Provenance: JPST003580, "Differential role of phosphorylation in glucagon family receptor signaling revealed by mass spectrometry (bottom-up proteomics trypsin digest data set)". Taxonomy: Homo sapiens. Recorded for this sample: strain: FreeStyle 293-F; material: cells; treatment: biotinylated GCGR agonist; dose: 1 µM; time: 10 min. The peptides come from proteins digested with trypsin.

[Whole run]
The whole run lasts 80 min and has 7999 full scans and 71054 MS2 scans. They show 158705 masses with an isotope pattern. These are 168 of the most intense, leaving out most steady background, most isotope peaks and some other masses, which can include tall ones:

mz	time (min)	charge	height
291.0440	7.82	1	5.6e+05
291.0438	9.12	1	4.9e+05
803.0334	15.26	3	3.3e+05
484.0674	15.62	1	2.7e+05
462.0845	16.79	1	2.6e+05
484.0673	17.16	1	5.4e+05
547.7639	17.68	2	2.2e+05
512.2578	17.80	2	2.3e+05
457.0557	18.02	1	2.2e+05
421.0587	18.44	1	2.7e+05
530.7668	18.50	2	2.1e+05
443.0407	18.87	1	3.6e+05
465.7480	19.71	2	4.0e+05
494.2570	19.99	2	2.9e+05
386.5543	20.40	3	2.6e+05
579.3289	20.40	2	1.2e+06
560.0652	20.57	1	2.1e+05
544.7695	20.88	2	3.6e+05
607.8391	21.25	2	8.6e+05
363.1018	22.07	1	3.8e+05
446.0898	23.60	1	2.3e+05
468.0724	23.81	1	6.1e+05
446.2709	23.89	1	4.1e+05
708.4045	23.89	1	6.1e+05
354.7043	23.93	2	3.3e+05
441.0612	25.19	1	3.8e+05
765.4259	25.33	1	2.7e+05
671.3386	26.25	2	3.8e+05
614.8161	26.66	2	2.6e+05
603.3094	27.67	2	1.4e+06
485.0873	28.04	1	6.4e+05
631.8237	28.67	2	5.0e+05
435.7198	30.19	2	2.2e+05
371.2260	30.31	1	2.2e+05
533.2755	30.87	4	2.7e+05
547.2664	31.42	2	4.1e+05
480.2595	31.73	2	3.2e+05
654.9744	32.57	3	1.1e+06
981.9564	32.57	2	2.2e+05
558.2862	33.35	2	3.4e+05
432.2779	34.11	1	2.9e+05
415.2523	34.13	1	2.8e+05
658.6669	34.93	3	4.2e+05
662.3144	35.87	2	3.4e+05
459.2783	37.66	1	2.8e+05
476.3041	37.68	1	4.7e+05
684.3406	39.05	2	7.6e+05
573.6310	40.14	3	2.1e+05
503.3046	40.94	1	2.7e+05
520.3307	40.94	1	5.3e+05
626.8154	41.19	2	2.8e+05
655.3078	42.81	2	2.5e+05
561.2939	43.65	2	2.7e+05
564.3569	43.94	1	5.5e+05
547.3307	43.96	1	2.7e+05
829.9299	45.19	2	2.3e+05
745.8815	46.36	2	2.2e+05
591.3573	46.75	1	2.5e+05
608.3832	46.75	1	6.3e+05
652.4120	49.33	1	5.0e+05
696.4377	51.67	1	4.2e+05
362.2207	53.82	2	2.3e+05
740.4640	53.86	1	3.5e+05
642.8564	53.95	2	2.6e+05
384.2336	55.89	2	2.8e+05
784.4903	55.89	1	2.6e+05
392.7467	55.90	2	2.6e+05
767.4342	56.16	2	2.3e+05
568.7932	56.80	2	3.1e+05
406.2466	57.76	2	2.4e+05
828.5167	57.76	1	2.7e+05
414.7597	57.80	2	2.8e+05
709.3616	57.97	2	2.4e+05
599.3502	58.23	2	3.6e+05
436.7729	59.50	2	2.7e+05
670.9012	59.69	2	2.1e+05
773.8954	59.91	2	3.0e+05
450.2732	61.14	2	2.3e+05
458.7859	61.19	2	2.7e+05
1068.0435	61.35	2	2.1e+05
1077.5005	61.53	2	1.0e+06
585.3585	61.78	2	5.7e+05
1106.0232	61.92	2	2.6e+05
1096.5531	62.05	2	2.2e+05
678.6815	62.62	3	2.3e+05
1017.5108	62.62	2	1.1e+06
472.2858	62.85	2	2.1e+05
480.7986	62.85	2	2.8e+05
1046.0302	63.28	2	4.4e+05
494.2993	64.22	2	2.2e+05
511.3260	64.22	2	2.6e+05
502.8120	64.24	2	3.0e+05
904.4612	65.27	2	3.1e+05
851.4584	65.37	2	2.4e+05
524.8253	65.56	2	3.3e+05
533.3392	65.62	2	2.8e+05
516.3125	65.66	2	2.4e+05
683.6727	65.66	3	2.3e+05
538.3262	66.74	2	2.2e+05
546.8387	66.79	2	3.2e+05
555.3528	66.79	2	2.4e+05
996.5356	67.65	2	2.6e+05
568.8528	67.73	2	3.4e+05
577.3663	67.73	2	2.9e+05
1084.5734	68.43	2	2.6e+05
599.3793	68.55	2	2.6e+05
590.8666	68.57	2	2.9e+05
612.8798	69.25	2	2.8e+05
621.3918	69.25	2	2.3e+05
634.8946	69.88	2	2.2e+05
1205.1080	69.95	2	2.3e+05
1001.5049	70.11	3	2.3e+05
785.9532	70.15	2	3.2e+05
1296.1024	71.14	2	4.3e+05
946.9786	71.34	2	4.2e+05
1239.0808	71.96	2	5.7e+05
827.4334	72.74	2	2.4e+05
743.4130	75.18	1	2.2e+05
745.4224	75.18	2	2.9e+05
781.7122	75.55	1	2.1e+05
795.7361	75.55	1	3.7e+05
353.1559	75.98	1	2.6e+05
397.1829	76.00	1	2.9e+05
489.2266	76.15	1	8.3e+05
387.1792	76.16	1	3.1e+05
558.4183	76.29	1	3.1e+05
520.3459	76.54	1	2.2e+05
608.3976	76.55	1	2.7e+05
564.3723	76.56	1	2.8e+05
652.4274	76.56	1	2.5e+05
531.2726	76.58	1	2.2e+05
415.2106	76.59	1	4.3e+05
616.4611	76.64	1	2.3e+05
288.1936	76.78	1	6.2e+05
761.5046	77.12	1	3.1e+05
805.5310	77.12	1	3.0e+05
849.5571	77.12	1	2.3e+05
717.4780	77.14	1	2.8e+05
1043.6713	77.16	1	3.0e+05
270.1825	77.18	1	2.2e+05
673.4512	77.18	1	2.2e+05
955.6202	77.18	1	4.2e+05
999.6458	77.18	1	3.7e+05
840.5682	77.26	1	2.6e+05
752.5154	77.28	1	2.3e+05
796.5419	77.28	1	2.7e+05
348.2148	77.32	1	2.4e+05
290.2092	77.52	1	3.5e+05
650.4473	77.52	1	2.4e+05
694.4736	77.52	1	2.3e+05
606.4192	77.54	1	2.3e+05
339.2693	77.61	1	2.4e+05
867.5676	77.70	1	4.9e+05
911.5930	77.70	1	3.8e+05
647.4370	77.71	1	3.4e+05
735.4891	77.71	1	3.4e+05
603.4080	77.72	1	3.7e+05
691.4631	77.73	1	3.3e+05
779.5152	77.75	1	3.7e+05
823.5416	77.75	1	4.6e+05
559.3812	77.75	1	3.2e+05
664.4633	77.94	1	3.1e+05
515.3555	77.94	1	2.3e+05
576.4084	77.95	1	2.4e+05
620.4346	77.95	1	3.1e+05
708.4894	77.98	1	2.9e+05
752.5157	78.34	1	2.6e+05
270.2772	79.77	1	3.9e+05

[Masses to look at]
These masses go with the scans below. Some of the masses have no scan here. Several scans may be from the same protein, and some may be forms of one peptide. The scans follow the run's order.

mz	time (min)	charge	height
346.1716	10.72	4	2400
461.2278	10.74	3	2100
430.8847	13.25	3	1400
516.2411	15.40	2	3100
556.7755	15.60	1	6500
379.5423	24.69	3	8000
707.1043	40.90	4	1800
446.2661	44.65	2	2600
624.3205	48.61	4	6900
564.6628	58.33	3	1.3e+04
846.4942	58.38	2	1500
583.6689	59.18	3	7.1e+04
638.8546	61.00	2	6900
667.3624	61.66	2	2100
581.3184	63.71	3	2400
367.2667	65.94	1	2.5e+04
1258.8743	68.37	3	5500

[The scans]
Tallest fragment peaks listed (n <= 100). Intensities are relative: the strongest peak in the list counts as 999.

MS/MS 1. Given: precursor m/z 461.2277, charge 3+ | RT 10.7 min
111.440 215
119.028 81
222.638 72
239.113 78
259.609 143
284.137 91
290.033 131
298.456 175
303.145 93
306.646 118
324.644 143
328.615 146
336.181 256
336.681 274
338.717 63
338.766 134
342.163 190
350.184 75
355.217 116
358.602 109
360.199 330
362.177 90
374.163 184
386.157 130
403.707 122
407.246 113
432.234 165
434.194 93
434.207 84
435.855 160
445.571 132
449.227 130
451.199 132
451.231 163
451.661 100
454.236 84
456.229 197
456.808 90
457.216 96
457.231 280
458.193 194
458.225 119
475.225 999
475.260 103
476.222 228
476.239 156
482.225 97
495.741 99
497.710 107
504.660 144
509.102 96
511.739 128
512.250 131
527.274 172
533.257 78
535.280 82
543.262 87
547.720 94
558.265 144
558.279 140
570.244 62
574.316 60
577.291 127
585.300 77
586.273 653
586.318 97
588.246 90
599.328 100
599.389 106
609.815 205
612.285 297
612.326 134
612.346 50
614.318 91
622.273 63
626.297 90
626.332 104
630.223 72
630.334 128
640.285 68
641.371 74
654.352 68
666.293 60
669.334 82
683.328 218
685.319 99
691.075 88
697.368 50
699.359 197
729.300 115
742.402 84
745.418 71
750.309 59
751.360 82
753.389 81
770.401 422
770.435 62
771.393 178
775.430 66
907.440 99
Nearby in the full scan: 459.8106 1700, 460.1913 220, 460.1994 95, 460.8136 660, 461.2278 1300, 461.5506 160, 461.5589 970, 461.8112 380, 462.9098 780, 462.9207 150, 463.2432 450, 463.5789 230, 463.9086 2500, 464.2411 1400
Fragment ions: {"360.20": "y3", "475.23": "y4", "612.29": "y5", "306.65": "y5^2+", "683.33": "y6", "342.16": "y6^2+", "609.82": "y10^2+", "457.23": "b3", "586.27": "b4", "699.36": "b5", "350.18": "b5^2+", "770.40": "b6", "907.44": "b7", "454.24": "b7^2+", "511.74": "b8^2+", "457.22": "y4-H2O", "458.19": "y4-NH3", "666.29": "y6-NH3", "303.15": "b2-NH3", "558.28": "a4", "742.40": "a6", "451.23": "int(HEIA)"}
Best candidate: YRHEIAHDGQR
Match probability: 99%
Protein: Kelch domain-containing protein 10 (KLHDC10, Q6PID8)

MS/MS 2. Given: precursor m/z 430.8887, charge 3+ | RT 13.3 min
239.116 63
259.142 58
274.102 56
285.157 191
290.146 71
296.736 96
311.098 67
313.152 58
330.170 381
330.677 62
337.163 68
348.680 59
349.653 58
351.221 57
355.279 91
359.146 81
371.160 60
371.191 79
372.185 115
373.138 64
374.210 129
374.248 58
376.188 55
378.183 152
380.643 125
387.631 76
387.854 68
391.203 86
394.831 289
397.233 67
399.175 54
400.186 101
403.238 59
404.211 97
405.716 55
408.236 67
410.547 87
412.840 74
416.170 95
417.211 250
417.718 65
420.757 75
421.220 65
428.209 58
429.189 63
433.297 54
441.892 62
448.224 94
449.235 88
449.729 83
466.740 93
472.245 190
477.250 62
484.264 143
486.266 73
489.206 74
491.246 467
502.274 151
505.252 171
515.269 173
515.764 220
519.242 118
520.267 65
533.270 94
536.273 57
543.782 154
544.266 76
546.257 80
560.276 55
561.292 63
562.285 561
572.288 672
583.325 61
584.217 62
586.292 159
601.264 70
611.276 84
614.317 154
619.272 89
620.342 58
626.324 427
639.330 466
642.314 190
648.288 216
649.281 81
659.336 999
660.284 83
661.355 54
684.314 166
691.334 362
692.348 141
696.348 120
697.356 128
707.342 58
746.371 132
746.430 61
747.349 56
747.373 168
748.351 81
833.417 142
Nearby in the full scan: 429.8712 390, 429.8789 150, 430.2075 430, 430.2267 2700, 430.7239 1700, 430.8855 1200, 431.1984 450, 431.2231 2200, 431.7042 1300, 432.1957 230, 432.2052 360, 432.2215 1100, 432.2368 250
Fragment ions: {"374.21": "y3", "502.27": "y4", "696.35": "y5", "348.68": "y5^2+", "833.42": "y6", "417.21": "y6^2+", "466.74": "y7^2+", "515.27": "y8^2+", "543.78": "y9^2+", "572.29": "y10^2+", "484.26": "y4-H2O"}
Best candidate: FGGPVHH[Carbamidomethyl]QAQR
Match probability: 20%
Other possibilities: FGGPVH[Carbamidomethyl]HQAQR (20%)
The doubt is over which residue is modified.
Protein: ELAV-like protein 1 (ELAVL1, Q15717), if the peptide is right

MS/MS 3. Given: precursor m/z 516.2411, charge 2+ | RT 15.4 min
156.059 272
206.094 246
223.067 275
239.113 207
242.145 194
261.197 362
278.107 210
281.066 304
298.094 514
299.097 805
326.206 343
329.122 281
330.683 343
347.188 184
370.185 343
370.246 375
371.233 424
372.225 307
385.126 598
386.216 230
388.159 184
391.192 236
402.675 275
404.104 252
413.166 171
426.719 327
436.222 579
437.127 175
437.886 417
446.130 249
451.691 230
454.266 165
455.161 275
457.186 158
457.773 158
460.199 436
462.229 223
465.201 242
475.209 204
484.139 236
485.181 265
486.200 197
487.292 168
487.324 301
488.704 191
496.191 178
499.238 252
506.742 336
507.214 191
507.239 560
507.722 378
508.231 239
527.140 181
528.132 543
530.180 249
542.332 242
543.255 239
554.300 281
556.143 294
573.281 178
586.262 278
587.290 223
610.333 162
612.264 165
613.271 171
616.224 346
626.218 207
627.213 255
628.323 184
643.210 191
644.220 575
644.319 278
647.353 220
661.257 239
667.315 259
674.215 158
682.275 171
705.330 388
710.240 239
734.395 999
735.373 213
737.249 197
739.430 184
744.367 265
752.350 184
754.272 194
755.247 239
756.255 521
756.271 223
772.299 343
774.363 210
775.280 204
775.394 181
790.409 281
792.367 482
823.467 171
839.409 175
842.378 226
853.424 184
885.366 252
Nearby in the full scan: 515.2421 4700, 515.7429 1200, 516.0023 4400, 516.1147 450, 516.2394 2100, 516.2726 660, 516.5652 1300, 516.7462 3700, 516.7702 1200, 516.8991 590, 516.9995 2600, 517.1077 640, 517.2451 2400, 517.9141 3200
Fragment ions: {"487.32": "y4", "647.35": "y5", "734.40": "y6", "436.22": "y7^2+", "298.09": "b2", "385.13": "b3", "644.22": "b5", "772.30": "b6", "885.37": "b7", "370.25": "y3-H2O", "371.23": "y3-NH3", "853.42": "y7-H2O", "527.14": "b4-H2O", "626.22": "b5-H2O", "754.27": "b6-H2O", "755.25": "b6-NH3", "507.24": "precursor-H2O^2+", "507.72": "precursor-NH3^2+"}
Best candidate: C[Carbamidomethyl]HSC[Carbamidomethyl]VQIK
Match probability: 99%
Protein: Kelch domain-containing protein 10 (KLHDC10, Q6PID8)

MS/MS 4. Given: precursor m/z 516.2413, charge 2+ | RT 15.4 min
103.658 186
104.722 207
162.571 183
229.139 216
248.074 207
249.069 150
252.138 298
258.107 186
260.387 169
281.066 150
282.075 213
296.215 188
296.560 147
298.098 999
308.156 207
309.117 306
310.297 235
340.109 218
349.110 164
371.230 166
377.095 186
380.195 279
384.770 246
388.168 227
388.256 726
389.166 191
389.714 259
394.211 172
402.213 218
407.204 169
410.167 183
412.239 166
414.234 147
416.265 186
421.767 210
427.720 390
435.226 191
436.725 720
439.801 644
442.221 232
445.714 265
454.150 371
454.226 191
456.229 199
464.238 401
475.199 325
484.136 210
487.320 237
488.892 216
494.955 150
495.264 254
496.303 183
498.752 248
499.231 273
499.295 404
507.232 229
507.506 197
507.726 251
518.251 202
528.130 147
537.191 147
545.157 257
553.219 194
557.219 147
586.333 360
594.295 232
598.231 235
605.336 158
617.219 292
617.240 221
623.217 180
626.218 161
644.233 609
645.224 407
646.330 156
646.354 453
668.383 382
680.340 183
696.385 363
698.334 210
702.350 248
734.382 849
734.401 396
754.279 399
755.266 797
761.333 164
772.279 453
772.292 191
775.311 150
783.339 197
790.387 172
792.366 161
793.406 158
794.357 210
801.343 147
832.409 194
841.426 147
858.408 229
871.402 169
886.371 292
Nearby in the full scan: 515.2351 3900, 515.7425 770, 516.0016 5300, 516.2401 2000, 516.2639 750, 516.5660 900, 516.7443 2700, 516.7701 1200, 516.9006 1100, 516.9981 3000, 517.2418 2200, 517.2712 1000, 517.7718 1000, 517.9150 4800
Same precursor as scan 3 and at about the same time. Shared peaks include that scan's b2, b5, b6, y4 and y6.
Fragment ions: {"388.26": "y3", "487.32": "y4", "734.38": "y6", "298.10": "b2", "545.16": "b4", "644.23": "b5", "772.29": "b6", "371.23": "y3-NH3", "427.72": "y7-NH3^2+", "626.22": "b5-H2O", "754.28": "b6-H2O", "755.27": "b6-NH3", "507.23": "precursor-H2O^2+", "507.73": "precursor-NH3^2+", "388.17": "int(C[Carbamidomethyl]VQ)", "475.20": "int(SC[Carbamidomethyl]VQ)"}
Best candidate: C[Carbamidomethyl]HSC[Carbamidomethyl]VQIK
Match probability: 90%
Protein: Kelch domain-containing protein 10 (KLHDC10, Q6PID8)

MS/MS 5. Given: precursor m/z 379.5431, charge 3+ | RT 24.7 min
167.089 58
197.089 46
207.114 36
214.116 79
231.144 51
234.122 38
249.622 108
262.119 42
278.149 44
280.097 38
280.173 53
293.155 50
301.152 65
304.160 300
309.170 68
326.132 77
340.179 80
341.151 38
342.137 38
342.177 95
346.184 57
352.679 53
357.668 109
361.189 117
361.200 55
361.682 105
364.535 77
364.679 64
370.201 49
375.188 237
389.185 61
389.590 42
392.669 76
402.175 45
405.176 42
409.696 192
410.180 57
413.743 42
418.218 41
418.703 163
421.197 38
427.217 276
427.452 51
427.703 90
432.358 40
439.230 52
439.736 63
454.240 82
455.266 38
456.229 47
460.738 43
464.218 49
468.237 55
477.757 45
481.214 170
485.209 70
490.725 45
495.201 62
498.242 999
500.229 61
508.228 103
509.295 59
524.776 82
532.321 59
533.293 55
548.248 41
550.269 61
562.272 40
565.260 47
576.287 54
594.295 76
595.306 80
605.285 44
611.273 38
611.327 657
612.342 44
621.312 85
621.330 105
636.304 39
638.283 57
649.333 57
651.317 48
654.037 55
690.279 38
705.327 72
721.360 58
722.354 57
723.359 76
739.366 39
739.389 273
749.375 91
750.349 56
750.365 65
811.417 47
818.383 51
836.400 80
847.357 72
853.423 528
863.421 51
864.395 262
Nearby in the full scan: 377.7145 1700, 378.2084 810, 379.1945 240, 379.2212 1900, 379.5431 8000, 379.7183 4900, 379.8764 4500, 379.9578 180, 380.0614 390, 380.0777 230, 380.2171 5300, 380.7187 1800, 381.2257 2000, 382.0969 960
Fragment ions: -
Best candidate: unidentified

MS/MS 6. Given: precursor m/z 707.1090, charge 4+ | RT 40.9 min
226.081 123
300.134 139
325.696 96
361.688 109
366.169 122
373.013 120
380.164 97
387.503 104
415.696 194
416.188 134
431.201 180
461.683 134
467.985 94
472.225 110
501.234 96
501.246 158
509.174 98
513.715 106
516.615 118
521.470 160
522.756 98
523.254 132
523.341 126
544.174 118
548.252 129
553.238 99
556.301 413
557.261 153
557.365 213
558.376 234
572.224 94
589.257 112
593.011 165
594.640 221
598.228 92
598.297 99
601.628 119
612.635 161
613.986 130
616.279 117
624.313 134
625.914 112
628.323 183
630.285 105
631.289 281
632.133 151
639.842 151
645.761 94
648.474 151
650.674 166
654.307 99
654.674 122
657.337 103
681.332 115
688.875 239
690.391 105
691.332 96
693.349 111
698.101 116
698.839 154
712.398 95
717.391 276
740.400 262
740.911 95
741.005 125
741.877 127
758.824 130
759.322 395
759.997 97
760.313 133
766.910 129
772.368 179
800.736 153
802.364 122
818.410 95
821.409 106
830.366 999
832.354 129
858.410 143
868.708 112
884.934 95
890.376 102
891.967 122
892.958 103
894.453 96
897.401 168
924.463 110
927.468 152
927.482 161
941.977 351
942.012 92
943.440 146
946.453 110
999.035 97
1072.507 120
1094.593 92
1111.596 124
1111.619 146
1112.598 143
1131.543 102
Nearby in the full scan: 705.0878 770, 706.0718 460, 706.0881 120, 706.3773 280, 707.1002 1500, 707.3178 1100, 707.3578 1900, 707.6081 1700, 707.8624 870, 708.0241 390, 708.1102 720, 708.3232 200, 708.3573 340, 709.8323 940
Fragment ions: -
Best candidate: not identified

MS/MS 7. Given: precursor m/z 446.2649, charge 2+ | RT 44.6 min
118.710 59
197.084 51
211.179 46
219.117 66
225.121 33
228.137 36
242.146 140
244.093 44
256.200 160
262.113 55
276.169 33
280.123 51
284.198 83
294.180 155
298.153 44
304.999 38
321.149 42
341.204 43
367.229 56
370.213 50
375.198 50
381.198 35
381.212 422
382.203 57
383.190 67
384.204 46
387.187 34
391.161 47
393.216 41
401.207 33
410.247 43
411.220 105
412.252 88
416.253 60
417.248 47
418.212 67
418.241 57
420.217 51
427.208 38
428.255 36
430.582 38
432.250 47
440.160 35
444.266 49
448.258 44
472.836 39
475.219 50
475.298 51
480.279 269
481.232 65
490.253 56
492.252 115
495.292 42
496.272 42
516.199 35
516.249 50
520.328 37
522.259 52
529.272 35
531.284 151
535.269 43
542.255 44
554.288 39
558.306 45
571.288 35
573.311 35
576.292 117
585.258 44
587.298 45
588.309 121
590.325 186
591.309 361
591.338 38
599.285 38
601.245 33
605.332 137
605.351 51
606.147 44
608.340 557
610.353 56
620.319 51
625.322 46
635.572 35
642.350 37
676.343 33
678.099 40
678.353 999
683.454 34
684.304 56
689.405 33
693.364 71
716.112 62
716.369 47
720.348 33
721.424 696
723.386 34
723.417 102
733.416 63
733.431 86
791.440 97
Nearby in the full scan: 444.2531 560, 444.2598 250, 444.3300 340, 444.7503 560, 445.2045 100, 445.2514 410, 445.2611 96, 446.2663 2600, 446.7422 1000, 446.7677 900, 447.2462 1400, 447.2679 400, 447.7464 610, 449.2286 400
Fragment ions: {"294.18": "y2", "381.21": "y3", "480.28": "y4", "608.34": "y5", "721.42": "y6", "284.20": "b2", "412.25": "b3", "276.17": "y2-H2O", "590.33": "y5-H2O", "591.31": "y5-NH3", "256.20": "a2"}
Best candidate: [Carbamidomethyl]-ILQVSFK
Match probability: 85%
Protein: ELAV-like protein 1 (ELAVL1, Q15717)

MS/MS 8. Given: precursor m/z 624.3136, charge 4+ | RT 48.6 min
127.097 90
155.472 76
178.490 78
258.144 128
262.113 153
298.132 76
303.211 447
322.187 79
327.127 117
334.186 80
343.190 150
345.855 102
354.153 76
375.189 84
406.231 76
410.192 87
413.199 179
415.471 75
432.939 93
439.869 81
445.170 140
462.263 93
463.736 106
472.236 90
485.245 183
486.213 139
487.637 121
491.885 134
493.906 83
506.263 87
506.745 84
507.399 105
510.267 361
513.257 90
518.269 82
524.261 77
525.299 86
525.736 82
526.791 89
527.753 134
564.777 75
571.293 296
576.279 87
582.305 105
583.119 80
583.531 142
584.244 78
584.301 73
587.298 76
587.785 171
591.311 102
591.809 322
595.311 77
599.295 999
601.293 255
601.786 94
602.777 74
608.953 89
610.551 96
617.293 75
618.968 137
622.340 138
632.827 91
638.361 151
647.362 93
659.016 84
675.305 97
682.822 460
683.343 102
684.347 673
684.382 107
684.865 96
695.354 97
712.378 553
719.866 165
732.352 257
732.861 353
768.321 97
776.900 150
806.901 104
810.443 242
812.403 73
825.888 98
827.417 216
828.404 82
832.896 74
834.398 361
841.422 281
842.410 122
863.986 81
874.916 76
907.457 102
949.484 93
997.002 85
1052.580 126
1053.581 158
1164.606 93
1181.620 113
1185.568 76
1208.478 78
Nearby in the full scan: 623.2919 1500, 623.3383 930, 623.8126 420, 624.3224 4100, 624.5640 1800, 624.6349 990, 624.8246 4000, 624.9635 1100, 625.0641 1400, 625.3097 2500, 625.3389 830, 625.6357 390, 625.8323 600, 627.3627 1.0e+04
Fragment ions: {"510.27": "y4", "638.36": "y5", "810.44": "y7", "462.26": "y8^2+", "1052.58": "y9", "526.79": "y9^2+", "1181.62": "y10", "591.31": "y10^2+", "684.35": "y11^2+", "719.87": "y12^2+", "776.90": "y13^2+", "518.27": "y13^3+", "827.42": "y14^2+", "322.19": "b3", "485.25": "b4", "599.30": "b5", "712.38": "b6", "841.42": "b7", "258.14": "y2-H2O", "1164.61": "y10-NH3", "582.31": "y10-H2O^2+", "997.00": "y17-NH3^2+", "695.35": "b6-NH3", "834.40": "b14-NH3^2+", "684.38": "a6", "445.17": "int(WEE)", "486.21": "int(HAYN)", "1053.58": "y9 13C"}
Best candidate: IHAYNLETNAWEEIATKPHEK
Match probability: 99%
Protein: Kelch domain-containing protein 10 (KLHDC10, Q6PID8)

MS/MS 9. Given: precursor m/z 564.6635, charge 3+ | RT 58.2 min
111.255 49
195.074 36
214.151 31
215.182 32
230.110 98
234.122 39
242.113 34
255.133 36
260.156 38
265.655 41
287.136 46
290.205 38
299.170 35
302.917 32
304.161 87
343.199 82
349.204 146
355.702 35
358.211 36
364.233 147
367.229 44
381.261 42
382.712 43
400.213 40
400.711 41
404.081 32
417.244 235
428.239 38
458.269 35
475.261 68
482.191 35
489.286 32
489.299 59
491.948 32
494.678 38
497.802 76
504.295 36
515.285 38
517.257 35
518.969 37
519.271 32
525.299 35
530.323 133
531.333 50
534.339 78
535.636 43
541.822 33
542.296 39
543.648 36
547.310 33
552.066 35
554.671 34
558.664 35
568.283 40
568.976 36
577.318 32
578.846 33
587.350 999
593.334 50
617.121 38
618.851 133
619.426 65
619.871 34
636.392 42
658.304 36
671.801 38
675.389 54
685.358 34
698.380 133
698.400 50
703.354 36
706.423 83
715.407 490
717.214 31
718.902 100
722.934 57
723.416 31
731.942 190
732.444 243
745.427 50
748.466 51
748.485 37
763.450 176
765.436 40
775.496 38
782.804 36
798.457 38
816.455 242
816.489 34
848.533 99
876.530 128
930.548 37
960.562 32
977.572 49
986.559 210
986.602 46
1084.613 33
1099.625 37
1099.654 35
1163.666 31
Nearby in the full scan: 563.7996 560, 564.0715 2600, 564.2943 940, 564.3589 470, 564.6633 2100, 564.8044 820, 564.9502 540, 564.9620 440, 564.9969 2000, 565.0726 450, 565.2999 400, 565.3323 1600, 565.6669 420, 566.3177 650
Fragment ions: {"304.16": "y2", "417.24": "y3", "530.32": "y4", "587.35": "y5", "715.41": "y6", "358.21": "y6^2+", "816.46": "y7", "986.56": "y9", "1099.65": "y10", "618.85": "y11^2+", "675.39": "y12^2+", "731.94": "y13^2+", "230.11": "b2", "343.20": "b3", "593.33": "b5", "706.42": "b6", "763.45": "b7", "876.53": "b8", "977.57": "b9", "489.30": "b9^2+", "287.14": "y2-NH3", "400.21": "y3-NH3", "698.38": "y6-NH3", "349.20": "y6-H2O^2+", "798.46": "y7-H2O", "541.82": "y10-NH3^2+", "722.93": "y13-H2O^2+", "723.42": "y13-NH3^2+", "745.43": "b7-H2O", "960.56": "b9-NH3", "848.53": "a8", "558.66": "precursor-H2O^3+", "299.17": "int(QGL)", "364.23": "int(LLH)", "732.44": "y13^2+ 13C"}
Best candidate: TQLLHLGLTQGLIER
Match probability: 99%
Protein: Kelch domain-containing protein 10 (KLHDC10, Q6PID8)

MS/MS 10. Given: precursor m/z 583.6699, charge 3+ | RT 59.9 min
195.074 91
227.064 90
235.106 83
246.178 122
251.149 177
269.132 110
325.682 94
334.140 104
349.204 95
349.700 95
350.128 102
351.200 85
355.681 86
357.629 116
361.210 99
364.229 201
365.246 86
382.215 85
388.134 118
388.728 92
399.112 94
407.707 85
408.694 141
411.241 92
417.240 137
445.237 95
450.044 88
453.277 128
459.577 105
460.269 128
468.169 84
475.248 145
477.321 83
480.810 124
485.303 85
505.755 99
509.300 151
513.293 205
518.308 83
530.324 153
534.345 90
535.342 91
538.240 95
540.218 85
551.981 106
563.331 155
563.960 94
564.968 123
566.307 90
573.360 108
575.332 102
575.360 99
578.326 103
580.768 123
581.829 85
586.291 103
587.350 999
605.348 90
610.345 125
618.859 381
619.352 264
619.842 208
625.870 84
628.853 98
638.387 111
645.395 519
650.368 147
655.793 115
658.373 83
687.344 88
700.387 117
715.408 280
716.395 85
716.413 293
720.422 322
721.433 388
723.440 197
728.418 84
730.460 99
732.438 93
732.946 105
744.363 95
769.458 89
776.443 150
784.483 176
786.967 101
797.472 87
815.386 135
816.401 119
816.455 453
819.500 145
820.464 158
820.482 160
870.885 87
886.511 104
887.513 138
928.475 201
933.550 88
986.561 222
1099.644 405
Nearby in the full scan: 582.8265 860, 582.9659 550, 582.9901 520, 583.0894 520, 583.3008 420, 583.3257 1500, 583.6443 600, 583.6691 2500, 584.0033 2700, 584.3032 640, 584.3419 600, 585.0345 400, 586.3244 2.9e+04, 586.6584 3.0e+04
Relative to scan 9, the neutral mass is about 57.02 Da heavier. Recurring here: that scan's y3, y4, y5, y6, y7, y9, y10 and y11^2+. Shifted by that mass: scan 9's b5 to 650.37, b7 to 820.46, b8 to 933.55.
Fragment ions: {"417.24": "y3", "530.32": "y4", "587.35": "y5", "715.41": "y6", "816.46": "y7", "986.56": "y9", "1099.64": "y10", "618.86": "y11^2+", "650.37": "b5", "325.68": "b5^2+", "820.46": "b7", "933.55": "b8", "581.83": "b10^2+", "610.35": "b11^2+", "723.44": "b13^2+", "349.20": "y6-H2O^2+", "349.70": "y6-NH3^2+", "786.97": "y14-H2O^2+", "382.22": "b3-H2O", "509.30": "b9-NH3^2+", "658.37": "b12-NH3^2+", "477.32": "int(LLHL)"}
Best candidate: [Carbamidomethyl]-TQLLHLGLTQGLIER
Match probability: 60%
Protein: Kelch domain-containing protein 10 (KLHDC10, Q6PID8), if the peptide is right

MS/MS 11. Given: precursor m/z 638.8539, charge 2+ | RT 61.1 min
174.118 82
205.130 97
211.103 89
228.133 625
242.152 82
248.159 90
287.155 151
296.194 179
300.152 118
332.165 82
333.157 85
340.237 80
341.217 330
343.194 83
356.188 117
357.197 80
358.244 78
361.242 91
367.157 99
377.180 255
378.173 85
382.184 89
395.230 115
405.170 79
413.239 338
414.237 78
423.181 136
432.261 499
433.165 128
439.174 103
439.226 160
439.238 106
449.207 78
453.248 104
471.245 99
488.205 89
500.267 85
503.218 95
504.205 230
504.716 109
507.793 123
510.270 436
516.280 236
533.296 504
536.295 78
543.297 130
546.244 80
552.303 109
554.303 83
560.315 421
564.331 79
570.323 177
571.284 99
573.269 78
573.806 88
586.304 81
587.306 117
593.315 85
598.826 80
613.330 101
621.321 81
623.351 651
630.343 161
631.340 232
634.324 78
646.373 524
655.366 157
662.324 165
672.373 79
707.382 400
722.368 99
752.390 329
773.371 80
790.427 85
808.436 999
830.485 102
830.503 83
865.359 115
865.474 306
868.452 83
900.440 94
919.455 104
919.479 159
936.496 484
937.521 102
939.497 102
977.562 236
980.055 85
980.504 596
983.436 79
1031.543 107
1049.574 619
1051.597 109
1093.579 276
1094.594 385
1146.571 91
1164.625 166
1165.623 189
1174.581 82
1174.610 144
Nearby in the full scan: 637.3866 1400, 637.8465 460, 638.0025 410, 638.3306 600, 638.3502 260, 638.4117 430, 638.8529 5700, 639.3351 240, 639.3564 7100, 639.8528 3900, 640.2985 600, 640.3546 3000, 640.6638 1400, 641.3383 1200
Fragment ions: {"432.26": "y3", "560.32": "y4", "707.38": "y5", "808.44": "y6", "936.50": "y7", "1049.57": "y8", "228.13": "b2", "341.22": "b3", "570.32": "b5", "1031.54": "b8", "543.30": "y4-NH3", "790.43": "y6-H2O", "919.48": "y7-NH3", "516.28": "y8-H2O^2+", "573.81": "y9-NH3^2+", "552.30": "b5-H2O", "630.34": "precursor-NH3^2+", "343.19": "int(LQT)", "377.18": "int(QTF)"}
Best candidate: LNLQTFQWVK
Match probability: 99%
Protein: Kelch domain-containing protein 10 (KLHDC10, Q6PID8)
Probably mixed in: LALDIEIATYR, charge 2, m/z 639.36; its peaks: b4 413.24, y3 439.23, y4 510.27, y5 623.35, b6 655.37, y6 752.39, y7 865.47, y8 980.50, y9 1093.58, y10 1164.63

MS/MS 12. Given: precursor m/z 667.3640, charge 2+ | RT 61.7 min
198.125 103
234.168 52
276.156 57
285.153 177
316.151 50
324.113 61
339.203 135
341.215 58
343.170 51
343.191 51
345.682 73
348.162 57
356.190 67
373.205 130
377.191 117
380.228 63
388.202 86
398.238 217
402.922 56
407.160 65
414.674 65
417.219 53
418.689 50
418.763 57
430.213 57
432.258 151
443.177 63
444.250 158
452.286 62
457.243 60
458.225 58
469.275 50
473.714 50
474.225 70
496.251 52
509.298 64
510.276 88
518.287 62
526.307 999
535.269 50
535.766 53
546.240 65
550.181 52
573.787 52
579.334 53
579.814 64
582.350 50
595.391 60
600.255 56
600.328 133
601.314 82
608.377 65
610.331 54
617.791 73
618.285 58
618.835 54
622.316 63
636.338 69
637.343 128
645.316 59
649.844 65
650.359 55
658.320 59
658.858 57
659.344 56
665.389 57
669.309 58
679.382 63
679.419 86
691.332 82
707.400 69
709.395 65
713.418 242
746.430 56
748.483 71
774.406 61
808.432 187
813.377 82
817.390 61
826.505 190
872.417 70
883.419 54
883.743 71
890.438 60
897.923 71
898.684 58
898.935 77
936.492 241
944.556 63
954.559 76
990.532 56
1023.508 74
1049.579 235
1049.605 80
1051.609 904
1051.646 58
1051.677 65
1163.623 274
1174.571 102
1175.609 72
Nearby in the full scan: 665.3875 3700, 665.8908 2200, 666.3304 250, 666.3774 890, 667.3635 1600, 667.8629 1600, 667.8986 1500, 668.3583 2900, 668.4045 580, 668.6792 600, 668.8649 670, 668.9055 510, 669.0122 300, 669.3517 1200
Compared with scan 11, this peptide measures about 57.02 Da heavier. The peaks in common include scan 11's y3, y6, y7 and y8. Moved by the same mass: scan 11's b2 to 285.15, b3 to 398.24.
Fragment ions: {"432.26": "y3", "707.40": "y5", "808.43": "y6", "936.49": "y7", "1049.58": "y8", "1163.62": "y9", "285.15": "b2", "398.24": "b3", "526.31": "b4", "774.41": "b6", "345.68": "y5-NH3^2+", "380.23": "b3-H2O", "610.33": "b5-NH3", "658.86": "precursor-NH3^2+", "356.19": "int(NLQ)"}
Best candidate: [Carbamidomethyl]-LNLQTFQWVK
Match probability: 85%
Protein: Kelch domain-containing protein 10 (KLHDC10, Q6PID8)

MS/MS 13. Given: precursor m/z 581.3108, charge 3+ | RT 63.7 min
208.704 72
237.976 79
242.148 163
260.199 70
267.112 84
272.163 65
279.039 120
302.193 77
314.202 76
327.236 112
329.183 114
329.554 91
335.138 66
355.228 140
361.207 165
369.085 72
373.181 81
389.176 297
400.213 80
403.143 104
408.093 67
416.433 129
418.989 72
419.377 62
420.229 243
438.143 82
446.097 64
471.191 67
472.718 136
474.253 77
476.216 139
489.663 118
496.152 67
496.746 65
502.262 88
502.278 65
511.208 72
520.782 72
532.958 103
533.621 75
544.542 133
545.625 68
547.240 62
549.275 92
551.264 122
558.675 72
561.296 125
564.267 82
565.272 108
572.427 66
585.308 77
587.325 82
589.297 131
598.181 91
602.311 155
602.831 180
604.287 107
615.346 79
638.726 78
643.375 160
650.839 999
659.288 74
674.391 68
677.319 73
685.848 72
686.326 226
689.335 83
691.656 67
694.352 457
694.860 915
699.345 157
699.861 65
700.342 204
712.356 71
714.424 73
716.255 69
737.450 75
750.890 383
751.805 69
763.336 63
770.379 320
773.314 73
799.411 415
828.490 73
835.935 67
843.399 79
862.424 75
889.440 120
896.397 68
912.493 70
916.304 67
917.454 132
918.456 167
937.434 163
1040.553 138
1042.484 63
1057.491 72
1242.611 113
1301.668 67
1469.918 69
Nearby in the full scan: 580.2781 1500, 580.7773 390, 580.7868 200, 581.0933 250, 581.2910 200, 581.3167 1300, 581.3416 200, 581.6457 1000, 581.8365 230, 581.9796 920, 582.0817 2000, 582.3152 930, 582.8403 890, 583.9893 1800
Fragment ions: {"260.20": "y2", "420.23": "y3", "549.28": "y4", "686.33": "y5", "799.41": "y6", "400.21": "y6^2+", "912.49": "y7", "1040.55": "y8", "520.78": "y8^2+", "602.31": "y9^2+", "650.84": "y10^2+", "694.35": "y11^2+", "750.89": "y12^2+", "835.94": "y14^2+", "242.15": "b3", "355.23": "b4", "685.85": "y11-NH3^2+", "327.24": "a4", "476.22": "int(SPYQ)", "502.26": "int(PYQI)", "615.35": "int(PYQIL)"}
Best candidate: AGLLSPYQILHEC[Carbamidomethyl]LK
Match probability: 99%
Protein: Microprocessor complex subunit DGCR8 (DGCR8, Q8WYQ5)

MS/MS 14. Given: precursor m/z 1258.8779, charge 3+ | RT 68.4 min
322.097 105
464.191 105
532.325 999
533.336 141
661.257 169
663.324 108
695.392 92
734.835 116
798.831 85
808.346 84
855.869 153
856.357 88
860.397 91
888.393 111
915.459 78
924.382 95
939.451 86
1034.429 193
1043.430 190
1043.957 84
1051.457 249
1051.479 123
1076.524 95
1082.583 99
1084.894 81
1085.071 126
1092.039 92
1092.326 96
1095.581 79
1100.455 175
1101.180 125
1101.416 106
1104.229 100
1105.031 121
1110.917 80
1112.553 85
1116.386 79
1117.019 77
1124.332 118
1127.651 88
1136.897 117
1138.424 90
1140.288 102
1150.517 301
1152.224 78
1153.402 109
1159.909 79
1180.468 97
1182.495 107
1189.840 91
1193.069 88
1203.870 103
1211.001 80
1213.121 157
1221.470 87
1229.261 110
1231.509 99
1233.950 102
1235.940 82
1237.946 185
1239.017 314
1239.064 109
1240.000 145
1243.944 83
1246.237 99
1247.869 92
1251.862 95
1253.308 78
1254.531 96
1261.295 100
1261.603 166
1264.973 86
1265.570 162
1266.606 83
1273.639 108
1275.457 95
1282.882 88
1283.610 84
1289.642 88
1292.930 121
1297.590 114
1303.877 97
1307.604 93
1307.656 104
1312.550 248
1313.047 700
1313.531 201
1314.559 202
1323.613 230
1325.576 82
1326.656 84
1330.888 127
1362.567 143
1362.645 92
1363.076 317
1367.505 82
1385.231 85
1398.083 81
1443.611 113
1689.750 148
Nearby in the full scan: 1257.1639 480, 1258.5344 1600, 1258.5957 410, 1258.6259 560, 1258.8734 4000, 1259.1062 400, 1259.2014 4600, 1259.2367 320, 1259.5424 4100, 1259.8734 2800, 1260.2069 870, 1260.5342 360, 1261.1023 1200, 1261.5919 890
Fragment ions: {"532.33": "y4", "695.39": "y5", "939.45": "y7", "1265.57": "y10", "855.87": "y15^2+", "1043.43": "y18^2+", "1100.46": "y19^2+", "1239.02": "y22^2+", "1312.55": "y23^2+", "1443.61": "y25^2+", "661.26": "b6", "888.39": "b8", "1051.46": "b9", "1150.52": "b10", "1297.59": "b11", "1034.43": "b9-NH3", "860.40": "a8", "1313.05": "y23^2+ 13C"}
Best candidate: C[Carbamidomethyl]VADNTNLYVFGGYNPDYDESGGPDNEDYPLFR picked at isotope +1
Match probability: 90%
Protein: Kelch domain-containing protein 10 (KLHDC10, Q6PID8)

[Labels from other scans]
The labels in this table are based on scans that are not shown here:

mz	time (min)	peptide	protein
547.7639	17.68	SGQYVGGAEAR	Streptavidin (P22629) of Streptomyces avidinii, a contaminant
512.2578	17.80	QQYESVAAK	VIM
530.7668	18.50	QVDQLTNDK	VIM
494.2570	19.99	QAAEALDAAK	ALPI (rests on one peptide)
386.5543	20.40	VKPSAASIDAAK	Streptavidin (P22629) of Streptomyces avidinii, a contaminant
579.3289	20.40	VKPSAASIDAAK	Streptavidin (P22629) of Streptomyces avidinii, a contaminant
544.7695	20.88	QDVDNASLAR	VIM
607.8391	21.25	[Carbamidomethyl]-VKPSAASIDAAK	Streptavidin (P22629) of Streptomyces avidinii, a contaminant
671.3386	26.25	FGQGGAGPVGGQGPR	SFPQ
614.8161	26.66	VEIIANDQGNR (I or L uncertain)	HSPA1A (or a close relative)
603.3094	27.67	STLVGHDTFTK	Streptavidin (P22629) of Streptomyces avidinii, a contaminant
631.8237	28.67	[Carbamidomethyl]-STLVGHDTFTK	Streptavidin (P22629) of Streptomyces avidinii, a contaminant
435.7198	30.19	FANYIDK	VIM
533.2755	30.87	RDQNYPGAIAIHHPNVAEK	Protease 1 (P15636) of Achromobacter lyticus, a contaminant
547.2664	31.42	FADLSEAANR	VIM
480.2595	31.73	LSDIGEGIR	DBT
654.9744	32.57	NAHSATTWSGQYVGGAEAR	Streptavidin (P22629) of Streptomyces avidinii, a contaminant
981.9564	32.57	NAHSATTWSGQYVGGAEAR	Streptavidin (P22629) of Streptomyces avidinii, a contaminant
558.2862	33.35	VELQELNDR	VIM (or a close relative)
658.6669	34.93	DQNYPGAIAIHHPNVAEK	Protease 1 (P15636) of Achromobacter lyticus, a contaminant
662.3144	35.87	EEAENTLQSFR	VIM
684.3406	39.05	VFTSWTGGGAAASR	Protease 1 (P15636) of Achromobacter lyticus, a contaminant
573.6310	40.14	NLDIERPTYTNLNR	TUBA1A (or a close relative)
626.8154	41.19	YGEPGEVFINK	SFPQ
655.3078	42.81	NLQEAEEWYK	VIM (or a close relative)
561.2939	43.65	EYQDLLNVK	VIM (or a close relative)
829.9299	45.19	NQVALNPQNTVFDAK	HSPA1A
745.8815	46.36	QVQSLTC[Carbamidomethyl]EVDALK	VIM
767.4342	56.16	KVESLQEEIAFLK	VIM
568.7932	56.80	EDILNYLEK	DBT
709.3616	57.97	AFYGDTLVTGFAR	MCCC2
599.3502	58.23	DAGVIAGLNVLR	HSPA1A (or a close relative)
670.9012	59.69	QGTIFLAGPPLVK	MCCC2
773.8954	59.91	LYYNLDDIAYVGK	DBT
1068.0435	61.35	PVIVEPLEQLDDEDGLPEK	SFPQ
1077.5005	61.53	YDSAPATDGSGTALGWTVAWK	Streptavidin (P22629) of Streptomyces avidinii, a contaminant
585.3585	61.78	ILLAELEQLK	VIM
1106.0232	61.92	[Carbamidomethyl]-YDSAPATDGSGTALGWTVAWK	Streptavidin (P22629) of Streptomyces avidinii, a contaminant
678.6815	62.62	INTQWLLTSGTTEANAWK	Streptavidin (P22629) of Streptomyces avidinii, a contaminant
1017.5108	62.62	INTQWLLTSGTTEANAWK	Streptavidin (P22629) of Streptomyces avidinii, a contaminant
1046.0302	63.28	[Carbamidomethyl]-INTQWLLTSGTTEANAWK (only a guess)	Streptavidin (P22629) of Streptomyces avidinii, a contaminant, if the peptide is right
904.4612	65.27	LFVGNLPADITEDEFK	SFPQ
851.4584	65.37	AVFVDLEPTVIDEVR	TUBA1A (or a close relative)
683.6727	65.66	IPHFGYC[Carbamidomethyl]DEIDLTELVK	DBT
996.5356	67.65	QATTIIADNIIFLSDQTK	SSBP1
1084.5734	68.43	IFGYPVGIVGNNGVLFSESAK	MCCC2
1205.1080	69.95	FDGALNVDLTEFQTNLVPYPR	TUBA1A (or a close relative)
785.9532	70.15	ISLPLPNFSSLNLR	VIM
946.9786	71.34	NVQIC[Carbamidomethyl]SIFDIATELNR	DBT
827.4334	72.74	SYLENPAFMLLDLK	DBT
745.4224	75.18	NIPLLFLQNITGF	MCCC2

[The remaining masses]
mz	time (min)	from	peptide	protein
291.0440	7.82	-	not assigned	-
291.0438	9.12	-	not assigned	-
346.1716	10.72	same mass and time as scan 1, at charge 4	YRHEIAHDGQR	KLHDC10
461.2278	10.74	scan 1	YRHEIAHDGQR	KLHDC10
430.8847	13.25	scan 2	FGGPVHH[Carbamidomethyl]QAQR (only a guess)	ELAVL1, if the peptide is right
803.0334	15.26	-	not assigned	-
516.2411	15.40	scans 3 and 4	C[Carbamidomethyl]HSC[Carbamidomethyl]VQIK	KLHDC10
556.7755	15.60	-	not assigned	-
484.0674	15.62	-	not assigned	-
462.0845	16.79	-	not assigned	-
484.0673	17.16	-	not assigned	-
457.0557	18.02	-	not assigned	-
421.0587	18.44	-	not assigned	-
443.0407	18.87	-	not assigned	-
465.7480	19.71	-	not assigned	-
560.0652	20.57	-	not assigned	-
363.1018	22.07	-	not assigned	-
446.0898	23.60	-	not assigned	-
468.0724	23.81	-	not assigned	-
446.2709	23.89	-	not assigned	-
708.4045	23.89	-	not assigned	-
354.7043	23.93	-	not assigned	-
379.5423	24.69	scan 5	not assigned	-
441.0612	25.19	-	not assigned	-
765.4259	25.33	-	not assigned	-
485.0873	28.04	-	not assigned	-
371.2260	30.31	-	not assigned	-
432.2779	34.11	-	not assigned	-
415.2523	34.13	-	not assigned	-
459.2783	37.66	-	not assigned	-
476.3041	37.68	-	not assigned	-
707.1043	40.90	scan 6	not assigned	-
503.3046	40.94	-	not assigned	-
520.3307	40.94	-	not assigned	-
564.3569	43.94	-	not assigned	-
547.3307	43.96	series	probably a PEG-type polymer or detergent, one of a series 44.026 Da apart in neutral mass	-
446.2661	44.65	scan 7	[Carbamidomethyl]-ILQVSFK	ELAVL1
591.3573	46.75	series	probably a PEG-type polymer or detergent, one of a series 44.026 Da apart in neutral mass	-
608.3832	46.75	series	probably a PEG-type polymer or detergent, one of a series 44.026 Da apart in neutral mass	-
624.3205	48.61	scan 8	IHAYNLETNAWEEIATKPHEK	KLHDC10
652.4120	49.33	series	probably a PEG-type polymer or detergent, one of a series 44.026 Da apart in neutral mass	-
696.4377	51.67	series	probably a PEG-type polymer or detergent, one of a series 44.026 Da apart in neutral mass	-
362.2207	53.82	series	probably a PEG-type polymer or detergent, one of a series 44.026 Da apart in neutral mass	-
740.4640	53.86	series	probably a PEG-type polymer or detergent, one of a series 44.026 Da apart in neutral mass	-
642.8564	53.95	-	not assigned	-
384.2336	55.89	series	probably a PEG-type polymer or detergent, one of a series 44.026 Da apart in neutral mass	-
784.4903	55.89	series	probably a PEG-type polymer or detergent, one of a series 44.026 Da apart in neutral mass	-
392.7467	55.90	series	probably a PEG-type polymer or detergent, one of a series 44.026 Da apart in neutral mass	-
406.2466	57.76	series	probably a PEG-type polymer or detergent, one of a series 44.026 Da apart in neutral mass	-
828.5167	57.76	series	probably a PEG-type polymer or detergent, one of a series 44.026 Da apart in neutral mass	-
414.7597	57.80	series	probably a PEG-type polymer or detergent, one of a series 44.026 Da apart in neutral mass	-
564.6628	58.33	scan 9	TQLLHLGLTQGLIER	KLHDC10
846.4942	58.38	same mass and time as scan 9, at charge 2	TQLLHLGLTQGLIER	KLHDC10
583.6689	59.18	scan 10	[Carbamidomethyl]-TQLLHLGLTQGLIER (uncertain)	KLHDC10, if the peptide is right
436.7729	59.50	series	probably a PEG-type polymer or detergent, one of a series 44.026 Da apart in neutral mass	-
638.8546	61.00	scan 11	LNLQTFQWVK	KLHDC10
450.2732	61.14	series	probably a PEG-type polymer or detergent, one of a series 44.026 Da apart in neutral mass	-
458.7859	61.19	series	probably a PEG-type polymer or detergent, one of a series 44.026 Da apart in neutral mass	-
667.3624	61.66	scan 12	[Carbamidomethyl]-LNLQTFQWVK	KLHDC10
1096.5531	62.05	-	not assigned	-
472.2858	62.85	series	probably a PEG-type polymer or detergent, one of a series 44.026 Da apart in neutral mass	-
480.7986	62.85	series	probably a PEG-type polymer or detergent, one of a series 44.026 Da apart in neutral mass	-
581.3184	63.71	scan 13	AGLLSPYQILHEC[Carbamidomethyl]LK	DGCR8
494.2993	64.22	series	probably a PEG-type polymer or detergent, one of a series 44.026 Da apart in neutral mass	-
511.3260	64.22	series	probably a PEG-type polymer or detergent, one of a series 44.026 Da apart in neutral mass	-
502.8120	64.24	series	probably a PEG-type polymer or detergent, one of a series 44.026 Da apart in neutral mass	-
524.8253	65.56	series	probably a PEG-type polymer or detergent, one of a series 44.026 Da apart in neutral mass	-
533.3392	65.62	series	probably a PEG-type polymer or detergent, one of a series 44.026 Da apart in neutral mass	-
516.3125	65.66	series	probably a PEG-type polymer or detergent, one of a series 44.026 Da apart in neutral mass	-
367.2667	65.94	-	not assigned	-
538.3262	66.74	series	probably a PEG-type polymer or detergent, one of a series 44.026 Da apart in neutral mass	-
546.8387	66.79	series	probably a PEG-type polymer or detergent, one of a series 44.026 Da apart in neutral mass	-
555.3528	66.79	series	probably a PEG-type polymer or detergent, one of a series 44.026 Da apart in neutral mass	-
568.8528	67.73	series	probably a PEG-type polymer or detergent, one of a series 44.026 Da apart in neutral mass	-
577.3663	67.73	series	probably a PEG-type polymer or detergent, one of a series 44.026 Da apart in neutral mass	-
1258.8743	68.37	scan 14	C[Carbamidomethyl]VADNTNLYVFGGYNPDYDESGGPDNEDYPLFR picked at isotope +1	KLHDC10
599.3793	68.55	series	probably a PEG-type polymer or detergent, one of a series 44.026 Da apart in neutral mass	-
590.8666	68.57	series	probably a PEG-type polymer or detergent, one of a series 44.026 Da apart in neutral mass	-
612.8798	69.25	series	probably a PEG-type polymer or detergent, one of a series 44.026 Da apart in neutral mass	-
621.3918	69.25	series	probably a PEG-type polymer or detergent, one of a series 44.026 Da apart in neutral mass	-
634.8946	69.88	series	probably a PEG-type polymer or detergent, one of a series 44.026 Da apart in neutral mass	-
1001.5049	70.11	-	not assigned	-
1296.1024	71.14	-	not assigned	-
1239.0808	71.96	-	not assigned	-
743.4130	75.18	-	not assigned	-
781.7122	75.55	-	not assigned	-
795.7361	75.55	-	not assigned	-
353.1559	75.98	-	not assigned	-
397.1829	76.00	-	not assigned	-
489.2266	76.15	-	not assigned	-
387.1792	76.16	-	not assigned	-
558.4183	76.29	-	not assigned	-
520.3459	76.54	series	probably a PEG-type polymer or detergent, one of a series 44.026 Da apart in neutral mass	-
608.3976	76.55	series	probably a PEG-type polymer or detergent, one of a series 44.026 Da apart in neutral mass	-
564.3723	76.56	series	probably a PEG-type polymer or detergent, one of a series 44.026 Da apart in neutral mass	-
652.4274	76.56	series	probably a PEG-type polymer or detergent, one of a series 44.026 Da apart in neutral mass	-
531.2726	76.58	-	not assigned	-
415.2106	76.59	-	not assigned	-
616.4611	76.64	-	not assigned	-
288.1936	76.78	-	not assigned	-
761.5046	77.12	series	probably a PEG-type polymer or detergent, one of a series 44.026 Da apart in neutral mass	-
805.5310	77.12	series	probably a PEG-type polymer or detergent, one of a series 44.026 Da apart in neutral mass	-
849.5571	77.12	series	probably a PEG-type polymer or detergent, one of a series 44.026 Da apart in neutral mass	-
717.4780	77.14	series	probably a PEG-type polymer or detergent, one of a series 44.026 Da apart in neutral mass	-
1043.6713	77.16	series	probably a PEG-type polymer or detergent, one of a series 44.026 Da apart in neutral mass	-
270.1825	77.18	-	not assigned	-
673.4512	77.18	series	probably a PEG-type polymer or detergent, one of a series 44.026 Da apart in neutral mass	-
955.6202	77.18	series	probably a PEG-type polymer or detergent, one of a series 44.026 Da apart in neutral mass	-
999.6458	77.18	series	probably a PEG-type polymer or detergent, one of a series 44.026 Da apart in neutral mass	-
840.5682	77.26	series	probably a PEG-type polymer or detergent, one of a series 44.026 Da apart in neutral mass	-
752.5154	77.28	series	probably a PEG-type polymer or detergent, one of a series 44.026 Da apart in neutral mass	-
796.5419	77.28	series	probably a PEG-type polymer or detergent, one of a series 44.026 Da apart in neutral mass	-
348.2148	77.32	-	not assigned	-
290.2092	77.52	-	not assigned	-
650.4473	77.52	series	probably a PEG-type polymer or detergent, one of a series 44.026 Da apart in neutral mass	-
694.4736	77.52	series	probably a PEG-type polymer or detergent, one of a series 44.026 Da apart in neutral mass	-
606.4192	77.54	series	probably a PEG-type polymer or detergent, one of a series 44.026 Da apart in neutral mass	-
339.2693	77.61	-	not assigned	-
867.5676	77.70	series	probably a PEG-type polymer or detergent, one of a series 44.026 Da apart in neutral mass	-
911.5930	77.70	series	probably a PEG-type polymer or detergent, one of a series 44.026 Da apart in neutral mass	-
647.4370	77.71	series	probably a PEG-type polymer or detergent, one of a series 44.026 Da apart in neutral mass	-
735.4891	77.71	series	probably a PEG-type polymer or detergent, one of a series 44.026 Da apart in neutral mass	-
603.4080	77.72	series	probably a PEG-type polymer or detergent, one of a series 44.026 Da apart in neutral mass	-
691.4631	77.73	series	probably a PEG-type polymer or detergent, one of a series 44.026 Da apart in neutral mass	-
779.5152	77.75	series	probably a PEG-type polymer or detergent, one of a series 44.026 Da apart in neutral mass	-
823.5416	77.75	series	probably a PEG-type polymer or detergent, one of a series 44.026 Da apart in neutral mass	-
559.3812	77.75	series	probably a PEG-type polymer or detergent, one of a series 44.026 Da apart in neutral mass	-
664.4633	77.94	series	probably a PEG-type polymer or detergent, one of a series 44.026 Da apart in neutral mass	-
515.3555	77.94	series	probably a PEG-type polymer or detergent, one of a series 44.026 Da apart in neutral mass	-
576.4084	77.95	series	probably a PEG-type polymer or detergent, one of a series 44.026 Da apart in neutral mass	-
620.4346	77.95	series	probably a PEG-type polymer or detergent, one of a series 44.026 Da apart in neutral mass	-
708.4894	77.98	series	probably a PEG-type polymer or detergent, one of a series 44.026 Da apart in neutral mass	-
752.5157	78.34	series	probably a PEG-type polymer or detergent, one of a series 44.026 Da apart in neutral mass	-
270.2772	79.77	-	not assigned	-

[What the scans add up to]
- Scans 1, 3, 4, 8, 9, 11, 12 and 14: 6 peptides of Kelch domain-containing protein 10 (KLHDC10, Q6PID8). These scans cover residues 97-129, 261-271, 289-309, 318-325, 346-355 and 426-440 of its 442 residues. Scan 10 may belong here too.